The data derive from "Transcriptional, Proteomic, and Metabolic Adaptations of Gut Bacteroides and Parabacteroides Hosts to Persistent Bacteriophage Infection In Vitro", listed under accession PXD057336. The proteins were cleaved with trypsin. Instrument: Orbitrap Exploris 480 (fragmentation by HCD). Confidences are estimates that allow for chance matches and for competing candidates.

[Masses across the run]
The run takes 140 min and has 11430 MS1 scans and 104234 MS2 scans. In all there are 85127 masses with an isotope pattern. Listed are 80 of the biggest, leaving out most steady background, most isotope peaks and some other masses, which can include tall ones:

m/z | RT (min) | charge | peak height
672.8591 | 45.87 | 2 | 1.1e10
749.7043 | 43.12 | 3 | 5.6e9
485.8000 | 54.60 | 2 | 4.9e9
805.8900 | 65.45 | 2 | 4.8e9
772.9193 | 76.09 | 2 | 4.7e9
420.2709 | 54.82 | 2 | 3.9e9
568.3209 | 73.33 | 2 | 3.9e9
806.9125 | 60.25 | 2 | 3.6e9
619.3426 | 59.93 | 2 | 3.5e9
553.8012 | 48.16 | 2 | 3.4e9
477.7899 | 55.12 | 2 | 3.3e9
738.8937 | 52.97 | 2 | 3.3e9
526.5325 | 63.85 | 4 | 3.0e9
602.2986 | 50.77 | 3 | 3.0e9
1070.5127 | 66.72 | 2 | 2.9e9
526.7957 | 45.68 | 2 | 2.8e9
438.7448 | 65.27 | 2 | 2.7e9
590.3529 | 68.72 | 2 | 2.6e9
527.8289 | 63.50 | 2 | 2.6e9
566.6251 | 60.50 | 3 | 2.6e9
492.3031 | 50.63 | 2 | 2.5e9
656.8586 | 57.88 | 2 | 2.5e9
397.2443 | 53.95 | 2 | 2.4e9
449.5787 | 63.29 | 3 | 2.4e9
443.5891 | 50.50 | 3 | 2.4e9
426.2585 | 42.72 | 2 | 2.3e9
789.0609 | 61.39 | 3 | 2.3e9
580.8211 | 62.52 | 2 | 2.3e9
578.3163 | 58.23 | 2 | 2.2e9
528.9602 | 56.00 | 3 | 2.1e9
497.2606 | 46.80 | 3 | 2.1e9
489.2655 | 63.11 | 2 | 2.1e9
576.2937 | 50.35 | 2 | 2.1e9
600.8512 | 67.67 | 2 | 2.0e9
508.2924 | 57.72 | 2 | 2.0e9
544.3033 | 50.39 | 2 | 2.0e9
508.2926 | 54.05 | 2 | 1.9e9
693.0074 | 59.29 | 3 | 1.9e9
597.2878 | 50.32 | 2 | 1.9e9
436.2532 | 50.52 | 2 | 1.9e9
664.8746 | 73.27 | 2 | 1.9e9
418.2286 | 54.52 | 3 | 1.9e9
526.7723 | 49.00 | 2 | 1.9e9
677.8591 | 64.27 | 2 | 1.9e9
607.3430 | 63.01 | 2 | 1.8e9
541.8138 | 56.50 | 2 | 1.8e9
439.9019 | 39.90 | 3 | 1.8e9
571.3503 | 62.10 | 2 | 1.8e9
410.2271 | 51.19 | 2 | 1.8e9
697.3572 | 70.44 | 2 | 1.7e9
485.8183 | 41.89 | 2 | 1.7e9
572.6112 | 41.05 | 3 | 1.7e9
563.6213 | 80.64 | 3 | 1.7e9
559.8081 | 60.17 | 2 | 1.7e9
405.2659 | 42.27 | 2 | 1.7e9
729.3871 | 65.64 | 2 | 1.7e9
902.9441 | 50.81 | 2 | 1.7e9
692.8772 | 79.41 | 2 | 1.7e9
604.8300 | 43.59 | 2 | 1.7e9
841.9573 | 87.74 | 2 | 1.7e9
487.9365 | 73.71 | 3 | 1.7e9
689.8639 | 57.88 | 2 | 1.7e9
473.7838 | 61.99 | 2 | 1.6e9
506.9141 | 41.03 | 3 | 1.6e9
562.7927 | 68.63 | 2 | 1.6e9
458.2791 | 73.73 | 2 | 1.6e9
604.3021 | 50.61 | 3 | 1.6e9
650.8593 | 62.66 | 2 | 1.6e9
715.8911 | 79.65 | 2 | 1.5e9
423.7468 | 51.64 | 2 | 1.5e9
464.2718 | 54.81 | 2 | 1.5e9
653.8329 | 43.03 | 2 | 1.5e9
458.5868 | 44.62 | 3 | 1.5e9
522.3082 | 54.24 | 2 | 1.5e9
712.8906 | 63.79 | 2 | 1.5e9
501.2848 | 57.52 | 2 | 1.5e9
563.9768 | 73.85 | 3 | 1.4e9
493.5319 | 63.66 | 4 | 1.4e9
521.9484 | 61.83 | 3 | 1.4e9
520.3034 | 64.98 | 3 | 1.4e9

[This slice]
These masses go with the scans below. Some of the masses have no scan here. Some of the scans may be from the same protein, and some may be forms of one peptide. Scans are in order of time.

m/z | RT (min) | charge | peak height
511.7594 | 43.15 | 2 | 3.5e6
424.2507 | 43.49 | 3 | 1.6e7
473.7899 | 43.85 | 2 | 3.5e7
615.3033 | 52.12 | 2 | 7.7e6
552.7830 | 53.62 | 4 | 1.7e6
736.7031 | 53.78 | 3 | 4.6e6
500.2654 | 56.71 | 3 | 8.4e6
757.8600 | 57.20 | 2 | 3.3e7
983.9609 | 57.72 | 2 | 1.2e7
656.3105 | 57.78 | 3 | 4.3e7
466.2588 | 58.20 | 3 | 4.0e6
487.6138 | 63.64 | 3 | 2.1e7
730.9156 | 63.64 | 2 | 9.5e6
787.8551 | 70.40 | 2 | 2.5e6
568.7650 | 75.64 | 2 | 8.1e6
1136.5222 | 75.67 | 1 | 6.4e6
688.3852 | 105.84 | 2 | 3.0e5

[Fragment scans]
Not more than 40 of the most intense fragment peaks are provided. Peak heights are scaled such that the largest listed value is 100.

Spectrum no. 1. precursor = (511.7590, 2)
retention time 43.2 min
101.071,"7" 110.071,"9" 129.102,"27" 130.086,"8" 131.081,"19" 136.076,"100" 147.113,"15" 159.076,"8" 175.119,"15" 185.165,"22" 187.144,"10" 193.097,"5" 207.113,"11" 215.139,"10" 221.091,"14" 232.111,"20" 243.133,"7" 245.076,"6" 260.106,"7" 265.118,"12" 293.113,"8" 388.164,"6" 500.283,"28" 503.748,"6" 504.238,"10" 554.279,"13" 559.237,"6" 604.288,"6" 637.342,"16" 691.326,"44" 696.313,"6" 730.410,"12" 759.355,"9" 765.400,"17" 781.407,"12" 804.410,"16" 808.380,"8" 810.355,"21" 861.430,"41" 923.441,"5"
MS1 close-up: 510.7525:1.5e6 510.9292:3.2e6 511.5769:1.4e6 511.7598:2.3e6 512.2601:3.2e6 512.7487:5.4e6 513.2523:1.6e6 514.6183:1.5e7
First choice: VLNC[+57.0215]NAGFK
Probability: 80%
Peak annotations:
  129.10 y1-18
  130.09 y1-17
  147.11 y1
  185.17 a2
  696.31 y6
  810.36 y7
  923.44 y8

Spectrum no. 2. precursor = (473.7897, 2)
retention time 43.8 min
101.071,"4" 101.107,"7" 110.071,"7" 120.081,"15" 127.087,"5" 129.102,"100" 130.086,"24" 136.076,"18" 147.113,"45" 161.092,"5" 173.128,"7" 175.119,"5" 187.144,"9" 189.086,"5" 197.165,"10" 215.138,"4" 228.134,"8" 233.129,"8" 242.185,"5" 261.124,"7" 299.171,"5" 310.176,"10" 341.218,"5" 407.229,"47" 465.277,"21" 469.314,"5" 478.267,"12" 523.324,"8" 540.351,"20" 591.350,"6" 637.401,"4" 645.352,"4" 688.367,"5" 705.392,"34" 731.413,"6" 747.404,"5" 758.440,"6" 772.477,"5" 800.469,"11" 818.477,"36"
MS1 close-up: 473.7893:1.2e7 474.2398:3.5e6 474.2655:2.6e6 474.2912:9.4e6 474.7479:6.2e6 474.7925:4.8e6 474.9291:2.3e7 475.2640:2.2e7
First choice: KLNLAPYK
Probability: 99%
Protein: Dihydrofolate reductase (DWX27_14270, A0A412P7R9, Bacteroides intestinalis)
Peak annotations:
  101.11 a1
  129.10 y1-18
  130.09 y1-17
  136.08 immonium Y
  147.11 y1
  228.13 int. LN
  233.13 int. PY-28
  242.19 b2
  261.12 int. PY
  299.17 int. NLA
  310.18 y2
  341.22 int. LNL
  407.23 y3
  465.28 precursor-17(2+)
  469.31 b4
  478.27 y4
  523.32 b5-17
  540.35 b5
  591.35 y5
  637.40 b6
  688.37 y6-17
  705.39 y6
  800.47 b7
  818.48 y7

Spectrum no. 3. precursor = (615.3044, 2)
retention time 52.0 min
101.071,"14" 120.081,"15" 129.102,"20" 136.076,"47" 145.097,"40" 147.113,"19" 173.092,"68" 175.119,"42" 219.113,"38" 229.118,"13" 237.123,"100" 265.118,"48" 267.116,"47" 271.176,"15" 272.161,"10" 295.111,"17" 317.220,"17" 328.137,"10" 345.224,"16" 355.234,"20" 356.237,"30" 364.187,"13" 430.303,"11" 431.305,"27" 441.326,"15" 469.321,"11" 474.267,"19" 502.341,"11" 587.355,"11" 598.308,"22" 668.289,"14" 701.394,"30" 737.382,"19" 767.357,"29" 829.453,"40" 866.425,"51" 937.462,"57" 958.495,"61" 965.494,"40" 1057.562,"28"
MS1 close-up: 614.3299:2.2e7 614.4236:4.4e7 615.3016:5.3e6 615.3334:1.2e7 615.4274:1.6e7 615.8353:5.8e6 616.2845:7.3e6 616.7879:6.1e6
First choice: TYVVVNDYEK
Probability: 99%
Protein: Dihydrofolate reductase (DWX27_14270, A0A412P7R9, Bacteroides intestinalis)
Peak annotations:
  129.10 y1-18
  136.08 immonium Y
  147.11 y1
  237.12 a2
  265.12 b2
  364.19 b3
  668.29 y5
  767.36 y6
  866.43 y7
  965.49 y8
Likely interfering peptide: TAVEQNIEGLR [z=2] - b2 173.09, y1 175.12, b3 272.16, y3 345.22, y4 474.27, y5 587.36, y6 701.39, y7 829.45, y8 958.50, y9 1057.56

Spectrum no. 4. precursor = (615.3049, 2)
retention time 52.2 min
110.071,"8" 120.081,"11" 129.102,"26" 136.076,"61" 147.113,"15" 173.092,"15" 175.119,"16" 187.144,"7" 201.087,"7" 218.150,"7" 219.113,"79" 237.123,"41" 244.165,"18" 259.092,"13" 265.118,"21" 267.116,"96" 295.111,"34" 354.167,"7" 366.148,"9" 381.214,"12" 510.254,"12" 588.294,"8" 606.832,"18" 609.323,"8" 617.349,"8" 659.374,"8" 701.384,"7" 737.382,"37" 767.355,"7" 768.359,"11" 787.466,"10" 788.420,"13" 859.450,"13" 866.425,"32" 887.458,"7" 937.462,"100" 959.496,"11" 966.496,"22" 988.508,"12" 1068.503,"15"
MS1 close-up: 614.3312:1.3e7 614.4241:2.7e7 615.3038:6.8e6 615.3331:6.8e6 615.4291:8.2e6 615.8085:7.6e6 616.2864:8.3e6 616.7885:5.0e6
The same precursor as scan 3 and at about the same time. Recurring here: that scan's b2, y1, y6 and y7.
First choice: TYVVVNDYEK
Probability: 90%
Protein: Dihydrofolate reductase (DWX27_14270, A0A412P7R9, Bacteroides intestinalis)
Peak annotations:
  129.10 y1-18
  136.08 immonium Y
  147.11 y1
  237.12 a2
  265.12 b2
  767.36 y6
  866.43 y7
Likely interfering peptide: YMAEGAVEYAK [z=2] - y2 218.15, b2 295.11, b3 366.15, y3 381.21, y4 510.25, y5 609.32, y7 737.38, y9 937.46, y10 1068.50

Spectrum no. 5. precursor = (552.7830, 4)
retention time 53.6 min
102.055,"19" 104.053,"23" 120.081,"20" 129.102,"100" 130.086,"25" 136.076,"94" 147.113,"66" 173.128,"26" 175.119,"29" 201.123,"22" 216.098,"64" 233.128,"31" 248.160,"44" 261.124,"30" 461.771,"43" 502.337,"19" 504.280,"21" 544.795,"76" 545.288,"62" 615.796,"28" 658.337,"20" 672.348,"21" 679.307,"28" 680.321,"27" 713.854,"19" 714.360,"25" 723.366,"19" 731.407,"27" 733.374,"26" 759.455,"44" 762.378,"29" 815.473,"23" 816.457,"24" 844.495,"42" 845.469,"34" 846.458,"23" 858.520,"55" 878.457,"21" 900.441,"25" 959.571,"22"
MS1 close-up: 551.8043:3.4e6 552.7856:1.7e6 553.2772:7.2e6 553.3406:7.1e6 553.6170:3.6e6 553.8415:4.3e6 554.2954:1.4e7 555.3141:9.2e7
First choice: IKSTGDYQGAHDLVENYAVK
Probability: 60%
Protein: Dihydrofolate reductase (DWX27_14270, A0A412P7R9, Bacteroides intestinalis), if the peptide is right
Peak annotations:
  102.06 immonium E
  129.10 y1-18
  130.09 y1-17
  136.08 immonium Y
  147.11 y1
  658.34 y12(2+)
  713.85 y13-17(2+)
  714.36 y13-17(2+) 13C
  723.37 y6

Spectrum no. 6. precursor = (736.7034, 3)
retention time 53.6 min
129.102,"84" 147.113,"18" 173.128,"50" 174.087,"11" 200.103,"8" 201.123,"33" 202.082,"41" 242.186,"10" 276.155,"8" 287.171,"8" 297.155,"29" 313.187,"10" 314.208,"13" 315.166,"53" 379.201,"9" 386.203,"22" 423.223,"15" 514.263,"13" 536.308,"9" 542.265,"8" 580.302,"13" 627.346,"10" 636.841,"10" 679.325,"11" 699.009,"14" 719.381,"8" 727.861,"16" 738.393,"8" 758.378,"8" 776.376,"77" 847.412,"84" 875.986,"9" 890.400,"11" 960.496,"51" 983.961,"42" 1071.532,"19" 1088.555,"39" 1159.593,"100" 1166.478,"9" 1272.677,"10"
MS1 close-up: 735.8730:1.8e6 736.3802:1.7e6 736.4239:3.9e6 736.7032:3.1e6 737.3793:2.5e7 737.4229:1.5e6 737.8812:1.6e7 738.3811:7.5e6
First choice: IKSTGDYQGAHDLVENYAVK
Probability: 60%
Protein: Dihydrofolate reductase (DWX27_14270, A0A412P7R9, Bacteroides intestinalis), if the peptide is right
Peak annotations:
  129.10 y1-18
  147.11 y1
  242.19 b2
  699.01 y19(3+)
  983.96 y18(2+)

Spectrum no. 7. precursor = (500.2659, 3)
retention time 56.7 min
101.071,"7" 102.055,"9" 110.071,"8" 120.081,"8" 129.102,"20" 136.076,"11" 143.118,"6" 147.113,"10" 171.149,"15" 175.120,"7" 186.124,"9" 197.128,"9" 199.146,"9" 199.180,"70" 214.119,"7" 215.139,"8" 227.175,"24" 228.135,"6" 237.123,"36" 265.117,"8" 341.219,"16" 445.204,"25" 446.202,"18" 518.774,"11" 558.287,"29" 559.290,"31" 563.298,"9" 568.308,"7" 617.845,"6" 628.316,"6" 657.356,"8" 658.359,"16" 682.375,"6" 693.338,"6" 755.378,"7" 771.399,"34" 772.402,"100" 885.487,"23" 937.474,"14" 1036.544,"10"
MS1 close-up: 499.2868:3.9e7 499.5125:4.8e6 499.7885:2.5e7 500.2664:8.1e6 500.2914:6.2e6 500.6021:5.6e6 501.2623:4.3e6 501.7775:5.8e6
Against scan 3, the neutral mass is about 269.18 Da heavier. The peaks in common include that scan's b2. Shifted by that mass: scan 3's y5 to 937.47 (y7 here), y6 to 1036.54 (y8 here).
First choice: TYVVVNDYEKLR
Probability: 90%
Protein: Dihydrofolate reductase (DWX27_14270, A0A412P7R9, Bacteroides intestinalis)
Peak annotations:
  102.06 immonium E
  136.08 immonium Y
  175.12 y1
  237.12 a2
  265.12 b2
  518.77 y8(2+)
  568.31 y9(2+)
  617.85 y10(2+)
  658.36 b6-18
  937.47 y7
  1036.54 y8

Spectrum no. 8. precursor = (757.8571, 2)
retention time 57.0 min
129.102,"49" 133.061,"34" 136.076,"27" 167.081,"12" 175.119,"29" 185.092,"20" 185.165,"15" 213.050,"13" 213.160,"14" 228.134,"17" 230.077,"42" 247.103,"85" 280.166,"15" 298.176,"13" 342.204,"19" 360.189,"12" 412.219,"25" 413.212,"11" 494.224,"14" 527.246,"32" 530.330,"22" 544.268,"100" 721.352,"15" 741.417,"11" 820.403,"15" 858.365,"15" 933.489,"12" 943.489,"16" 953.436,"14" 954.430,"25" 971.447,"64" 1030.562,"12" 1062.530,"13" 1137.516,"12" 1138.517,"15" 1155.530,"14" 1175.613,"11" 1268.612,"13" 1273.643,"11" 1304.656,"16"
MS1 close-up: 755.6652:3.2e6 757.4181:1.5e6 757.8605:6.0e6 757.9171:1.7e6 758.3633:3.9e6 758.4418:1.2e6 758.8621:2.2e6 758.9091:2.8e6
First choice: YSKDYSNLPSINN
Probability: 99%
Protein: Dihydrofolate reductase (DWX27_14270, A0A412P7R9, Bacteroides intestinalis)
Peak annotations:
  133.06 y1
  136.08 immonium Y
  167.08 int. PS-18
  185.09 int. PS
  228.13 int. NL
  230.08 y2-17
  247.10 y2
  280.17 int. LPS-18
  298.18 int. LPS
  360.19 y3
  412.22 int. SNLP
  494.22 b4
  527.25 y5-17
  544.27 y5
  858.37 b7
  953.44 b8-18
  971.45 b8
  1137.52 b10-18
  1138.52 b10-18 13C
  1155.53 b10
  1268.61 b11

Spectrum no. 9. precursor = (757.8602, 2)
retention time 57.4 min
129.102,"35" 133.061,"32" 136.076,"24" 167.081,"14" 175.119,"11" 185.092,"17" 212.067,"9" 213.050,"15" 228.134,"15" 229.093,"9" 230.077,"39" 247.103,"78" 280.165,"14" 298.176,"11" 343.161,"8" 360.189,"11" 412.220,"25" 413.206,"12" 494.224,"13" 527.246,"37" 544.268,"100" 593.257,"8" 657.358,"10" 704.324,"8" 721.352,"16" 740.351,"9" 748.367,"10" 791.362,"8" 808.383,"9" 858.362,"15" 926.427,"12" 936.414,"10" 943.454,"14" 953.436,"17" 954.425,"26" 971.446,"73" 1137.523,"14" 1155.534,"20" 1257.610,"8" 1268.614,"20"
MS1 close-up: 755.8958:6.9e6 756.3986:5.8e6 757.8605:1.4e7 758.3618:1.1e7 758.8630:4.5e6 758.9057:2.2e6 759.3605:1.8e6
Same precursor as scan 8 and at about the same time. Recurring here: that scan's b7, b8, b10, b11, y1, y2, y3 and y5.
First choice: YSKDYSNLPSINN
Probability: 99%
Protein: Dihydrofolate reductase (DWX27_14270, A0A412P7R9, Bacteroides intestinalis)
Peak annotations:
  133.06 y1
  136.08 immonium Y
  167.08 int. PS-18
  185.09 int. PS
  228.13 int. NL
  229.09 y2-18
  230.08 y2-17
  247.10 y2
  280.17 int. LPS-18
  298.18 int. LPS
  343.16 y3-17
  360.19 y3
  412.22 int. SNLP
  494.22 b4
  527.25 y5-17
  544.27 y5
  657.36 y6
  858.36 b7
  943.45 a8
  953.44 b8-18
  954.43 b8-17
  971.45 b8
  1137.52 b10-18
  1155.53 b10
  1268.61 b11

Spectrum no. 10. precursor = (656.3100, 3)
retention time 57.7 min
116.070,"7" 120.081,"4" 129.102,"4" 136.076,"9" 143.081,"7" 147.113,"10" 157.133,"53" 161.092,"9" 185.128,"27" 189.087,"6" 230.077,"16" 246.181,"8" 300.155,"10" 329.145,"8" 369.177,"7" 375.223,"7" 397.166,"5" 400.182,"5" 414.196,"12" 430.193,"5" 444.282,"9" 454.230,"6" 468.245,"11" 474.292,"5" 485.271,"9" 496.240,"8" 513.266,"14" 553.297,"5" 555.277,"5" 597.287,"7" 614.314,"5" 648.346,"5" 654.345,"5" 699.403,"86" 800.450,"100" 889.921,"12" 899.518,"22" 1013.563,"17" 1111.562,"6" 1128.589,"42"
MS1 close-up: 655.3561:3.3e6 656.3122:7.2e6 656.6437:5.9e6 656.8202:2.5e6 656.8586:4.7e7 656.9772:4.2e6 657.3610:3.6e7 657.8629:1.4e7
First choice: STGDYQGAHDLVENYAVK
Probability: 60%
Protein: Dihydrofolate reductase (DWX27_14270, A0A412P7R9, Bacteroides intestinalis), if the peptide is right
Peak annotations:
  129.10 y1-18
  136.08 immonium Y
  147.11 y1
  161.09 a2
  189.09 b2
  246.18 y2
  889.92 y16(2+)
Likely interfering peptide: ALDNVTPQVEVK [z=2] - b2 185.13, b3 300.16, y3 375.22, b4 414.20, y4 474.29, b5 513.27, b6 614.31, y6 699.40, y7 800.45, y8 899.52, y9 1013.56, y10 1128.59

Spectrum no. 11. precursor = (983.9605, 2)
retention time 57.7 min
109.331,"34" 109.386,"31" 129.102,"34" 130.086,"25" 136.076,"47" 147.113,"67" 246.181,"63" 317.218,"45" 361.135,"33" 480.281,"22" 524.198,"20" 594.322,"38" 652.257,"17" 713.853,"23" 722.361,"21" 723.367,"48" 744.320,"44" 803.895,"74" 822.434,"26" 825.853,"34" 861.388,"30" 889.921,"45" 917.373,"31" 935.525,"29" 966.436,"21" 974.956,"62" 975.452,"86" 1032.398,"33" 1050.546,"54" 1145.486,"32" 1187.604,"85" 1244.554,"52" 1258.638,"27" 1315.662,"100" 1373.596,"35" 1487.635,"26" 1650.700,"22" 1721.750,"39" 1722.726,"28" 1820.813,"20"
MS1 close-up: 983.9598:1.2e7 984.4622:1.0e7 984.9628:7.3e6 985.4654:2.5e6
First choice: STGDYQGAHDLVENYAVK
Probability: 99%
Protein: Dihydrofolate reductase (DWX27_14270, A0A412P7R9, Bacteroides intestinalis)
Peak annotations:
  129.10 y1-18
  130.09 y1-17
  136.08 immonium Y
  147.11 y1
  246.18 y2
  317.22 y3
  361.14 b4
  480.28 y4
  524.20 b5
  594.32 y5
  652.26 b6
  713.85 y13-17(2+)
  722.36 y13(2+)
  723.37 y6
  744.32 b14(2+)
  803.90 y14(2+)
  822.43 y7
  825.85 b15(2+)
  889.92 y16(2+)
  917.37 b9
  935.53 y8
  974.96 precursor-18(2+)
  975.45 precursor-17(2+)
  1032.40 b10
  1050.55 y9
  1145.49 b11
  1187.60 y10
  1244.55 b12
  1258.64 y11
  1315.66 y12
  1373.60 b13
  1487.64 b14
  1650.70 b15
  1721.75 b16
  1820.81 b17

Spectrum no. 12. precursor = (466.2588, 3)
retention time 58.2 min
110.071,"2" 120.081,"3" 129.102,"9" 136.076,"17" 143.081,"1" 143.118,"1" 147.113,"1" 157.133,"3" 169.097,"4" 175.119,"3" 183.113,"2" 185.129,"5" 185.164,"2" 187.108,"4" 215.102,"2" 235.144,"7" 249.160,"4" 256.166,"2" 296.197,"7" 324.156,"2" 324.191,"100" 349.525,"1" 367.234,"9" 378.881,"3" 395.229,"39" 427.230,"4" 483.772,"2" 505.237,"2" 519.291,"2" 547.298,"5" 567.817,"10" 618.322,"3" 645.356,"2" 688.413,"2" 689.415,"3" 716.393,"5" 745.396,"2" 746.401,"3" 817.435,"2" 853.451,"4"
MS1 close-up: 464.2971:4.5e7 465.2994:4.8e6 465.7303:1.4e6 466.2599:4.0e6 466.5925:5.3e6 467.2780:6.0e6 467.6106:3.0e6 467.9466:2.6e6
First choice: VYPALHAEVLER
Probability: 99%
Protein: Dihydrofolate reductase (DWX27_14270, A0A412P7R9, Bacteroides intestinalis)
Peak annotations:
  110.07 immonium H
  136.08 immonium Y
  175.12 y1
  235.14 a2
  378.88 y10(3+)
  427.23 y7(2+)
  483.77 y8(2+)
  519.29 y9(2+)
  567.82 y10(2+)
  645.36 y5
  716.39 y6
  853.45 y7

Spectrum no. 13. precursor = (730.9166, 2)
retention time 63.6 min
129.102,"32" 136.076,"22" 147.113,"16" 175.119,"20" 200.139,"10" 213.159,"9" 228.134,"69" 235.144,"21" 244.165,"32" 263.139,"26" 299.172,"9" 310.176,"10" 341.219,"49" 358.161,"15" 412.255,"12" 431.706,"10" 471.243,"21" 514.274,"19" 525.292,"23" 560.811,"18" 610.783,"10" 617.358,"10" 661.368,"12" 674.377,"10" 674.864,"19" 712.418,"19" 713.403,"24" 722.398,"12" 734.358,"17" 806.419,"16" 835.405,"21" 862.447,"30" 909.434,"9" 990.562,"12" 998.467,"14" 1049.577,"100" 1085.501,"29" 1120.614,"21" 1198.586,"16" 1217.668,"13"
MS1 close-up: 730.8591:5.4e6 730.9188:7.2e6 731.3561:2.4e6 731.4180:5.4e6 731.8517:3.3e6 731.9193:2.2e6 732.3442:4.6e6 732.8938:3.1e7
First choice: LNLAPYKGFVNPK
Probability: 99%
Protein: Dihydrofolate reductase (DWX27_14270, A0A412P7R9, Bacteroides intestinalis)
Peak annotations:
  129.10 y1-18
  136.08 immonium Y
  147.11 y1
  200.14 a2
  228.13 b2
  244.17 y2
  299.17 int. NLA
  341.22 b3
  412.26 b4
  525.29 y9(2+)
  560.81 y10(2+)
  617.36 y11(2+)
  661.37 y6
  674.38 y12(2+)
  722.40 precursor-17(2+)
  1049.58 y9
  1120.61 y10
  1217.67 b11
Likely interfering peptide: VYLSYTGYPGGQR [z=2] - y1 175.12, b2 263.14, y5 514.27, y7 734.36, y8 835.41, y9 998.47, y10 1085.50, y11 1198.59

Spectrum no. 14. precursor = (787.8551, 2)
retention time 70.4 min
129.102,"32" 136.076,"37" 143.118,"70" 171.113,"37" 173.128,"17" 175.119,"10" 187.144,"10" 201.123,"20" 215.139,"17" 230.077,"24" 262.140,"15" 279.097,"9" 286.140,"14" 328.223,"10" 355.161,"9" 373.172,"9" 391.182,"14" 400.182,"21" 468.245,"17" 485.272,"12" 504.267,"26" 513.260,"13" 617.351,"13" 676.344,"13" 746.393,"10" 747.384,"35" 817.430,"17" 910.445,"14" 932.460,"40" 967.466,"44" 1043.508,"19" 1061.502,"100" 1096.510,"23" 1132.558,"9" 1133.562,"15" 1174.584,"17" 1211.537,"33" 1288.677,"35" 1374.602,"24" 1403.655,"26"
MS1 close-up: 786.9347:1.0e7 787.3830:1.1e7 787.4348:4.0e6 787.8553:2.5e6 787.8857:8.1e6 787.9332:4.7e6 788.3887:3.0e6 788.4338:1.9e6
First choice: VTYDEGYAEQMLR
Probability: 90%
Protein: Dihydrofolate reductase (DWX27_14270, A0A412P7R9, Bacteroides intestinalis)
Peak annotations:
  136.08 immonium Y
  173.13 a2
  175.12 y1
  201.12 b2
  676.34 y5
  747.38 y6
  910.45 y7
  967.47 y8
  1096.51 y9
  1211.54 y10
  1374.60 y11
Likely interfering peptide: AVDNIEDAEILEDK [z=2] - b2 171.11, y2 262.14, b3 286.14, y3 391.18, b4 400.18, y4 504.27, y5 617.35, y6 746.39, y7 817.43, y8 932.46, y9 1061.50, y10 1174.58, y12 1403.66

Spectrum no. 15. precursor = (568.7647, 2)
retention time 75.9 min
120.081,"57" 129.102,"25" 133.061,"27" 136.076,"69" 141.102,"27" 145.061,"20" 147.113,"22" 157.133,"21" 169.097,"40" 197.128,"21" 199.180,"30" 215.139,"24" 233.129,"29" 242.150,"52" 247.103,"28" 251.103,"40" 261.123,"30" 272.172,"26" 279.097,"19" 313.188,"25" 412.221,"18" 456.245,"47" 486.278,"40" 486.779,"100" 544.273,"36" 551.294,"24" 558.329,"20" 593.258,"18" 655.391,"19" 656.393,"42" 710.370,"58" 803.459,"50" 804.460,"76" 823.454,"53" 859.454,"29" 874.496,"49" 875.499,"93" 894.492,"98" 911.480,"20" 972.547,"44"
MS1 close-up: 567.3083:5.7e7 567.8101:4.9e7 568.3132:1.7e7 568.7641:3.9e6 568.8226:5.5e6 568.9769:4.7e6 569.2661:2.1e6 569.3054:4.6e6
Compared with scan 8, the neutral mass is about 378.18 Da lighter. Shared peaks include that scan's y1, y2 and y5. Shifted by that mass: scan 8's b8 to 593.26 (b5 here).
First choice: DYSNLPSINN
Probability: 90%
Protein: Dihydrofolate reductase (DWX27_14270, A0A412P7R9, Bacteroides intestinalis)
Peak annotations:
  133.06 y1
  136.08 immonium Y
  247.10 y2
  251.10 a2
  279.10 b2
  544.27 y5
  593.26 b5

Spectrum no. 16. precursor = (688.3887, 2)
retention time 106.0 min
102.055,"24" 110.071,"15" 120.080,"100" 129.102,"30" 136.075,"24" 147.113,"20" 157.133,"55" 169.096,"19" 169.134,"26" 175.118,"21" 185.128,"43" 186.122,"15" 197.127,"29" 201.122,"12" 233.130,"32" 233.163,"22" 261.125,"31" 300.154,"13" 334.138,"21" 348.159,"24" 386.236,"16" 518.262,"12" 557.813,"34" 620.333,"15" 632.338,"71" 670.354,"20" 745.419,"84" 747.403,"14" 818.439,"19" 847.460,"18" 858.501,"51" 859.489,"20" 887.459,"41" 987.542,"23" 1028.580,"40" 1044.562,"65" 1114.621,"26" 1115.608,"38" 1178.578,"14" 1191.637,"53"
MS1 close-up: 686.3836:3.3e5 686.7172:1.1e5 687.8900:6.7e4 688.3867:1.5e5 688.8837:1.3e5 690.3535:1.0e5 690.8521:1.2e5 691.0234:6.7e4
First choice: ALFGELLSEIQR
Probability: 90%
Protein: Dihydrofolate reductase (DWX27_14270, A0A412P7R9, Bacteroides intestinalis)
Peak annotations:
  102.06 immonium E
  120.08 immonium F
  157.13 a2
  175.12 y1
  185.13 b2
  201.12 int. LS
  300.15 int. GEL
  334.14 int. FGE
  518.26 b5
  632.34 y5
  745.42 y6
  858.50 y7
  987.54 y8
  1044.56 y9
  1191.64 y10

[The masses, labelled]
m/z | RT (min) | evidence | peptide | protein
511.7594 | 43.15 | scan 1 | VLNC[+57.0215]NAGFK (uncertain) | -
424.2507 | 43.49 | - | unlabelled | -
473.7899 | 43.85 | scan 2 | KLNLAPYK | Dihydrofolate reductase (A0A412P7R9)
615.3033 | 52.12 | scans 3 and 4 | TYVVVNDYEK | Dihydrofolate reductase (A0A412P7R9)
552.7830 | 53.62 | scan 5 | IKSTGDYQGAHDLVENYAVK (uncertain) | Dihydrofolate reductase (A0A412P7R9), if the peptide is right
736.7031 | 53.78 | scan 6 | IKSTGDYQGAHDLVENYAVK (uncertain) | Dihydrofolate reductase (A0A412P7R9), if the peptide is right
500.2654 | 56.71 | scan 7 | TYVVVNDYEKLR | Dihydrofolate reductase (A0A412P7R9)
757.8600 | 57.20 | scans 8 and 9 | YSKDYSNLPSINN | Dihydrofolate reductase (A0A412P7R9)
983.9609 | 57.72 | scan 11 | STGDYQGAHDLVENYAVK | Dihydrofolate reductase (A0A412P7R9)
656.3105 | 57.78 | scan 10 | STGDYQGAHDLVENYAVK (uncertain) | Dihydrofolate reductase (A0A412P7R9), if the peptide is right
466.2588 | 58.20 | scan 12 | VYPALHAEVLER | Dihydrofolate reductase (A0A412P7R9)
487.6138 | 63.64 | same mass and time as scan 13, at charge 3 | LNLAPYKGFVNPK | Dihydrofolate reductase (A0A412P7R9)
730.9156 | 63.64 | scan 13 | LNLAPYKGFVNPK | Dihydrofolate reductase (A0A412P7R9)
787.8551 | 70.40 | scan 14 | VTYDEGYAEQMLR | Dihydrofolate reductase (A0A412P7R9)
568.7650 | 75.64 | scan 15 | DYSNLPSINN | Dihydrofolate reductase (A0A412P7R9)
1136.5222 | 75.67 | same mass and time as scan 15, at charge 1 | DYSNLPSINN | Dihydrofolate reductase (A0A412P7R9)
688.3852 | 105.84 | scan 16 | ALFGELLSEIQR | Dihydrofolate reductase (A0A412P7R9)

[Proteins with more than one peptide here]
- Scans 2, 3, 4, 7, 8, 9, 11, 12, 13, 14, 15 and 16: 10 peptides of Dihydrofolate reductase (DWX27_14270, A0A412P7R9, Bacteroides intestinalis). These scans cover residues 569-592, 595-624, 627-640 and 656-681 of its 681 residues. Scans 5, 6 and 10 may belong here too.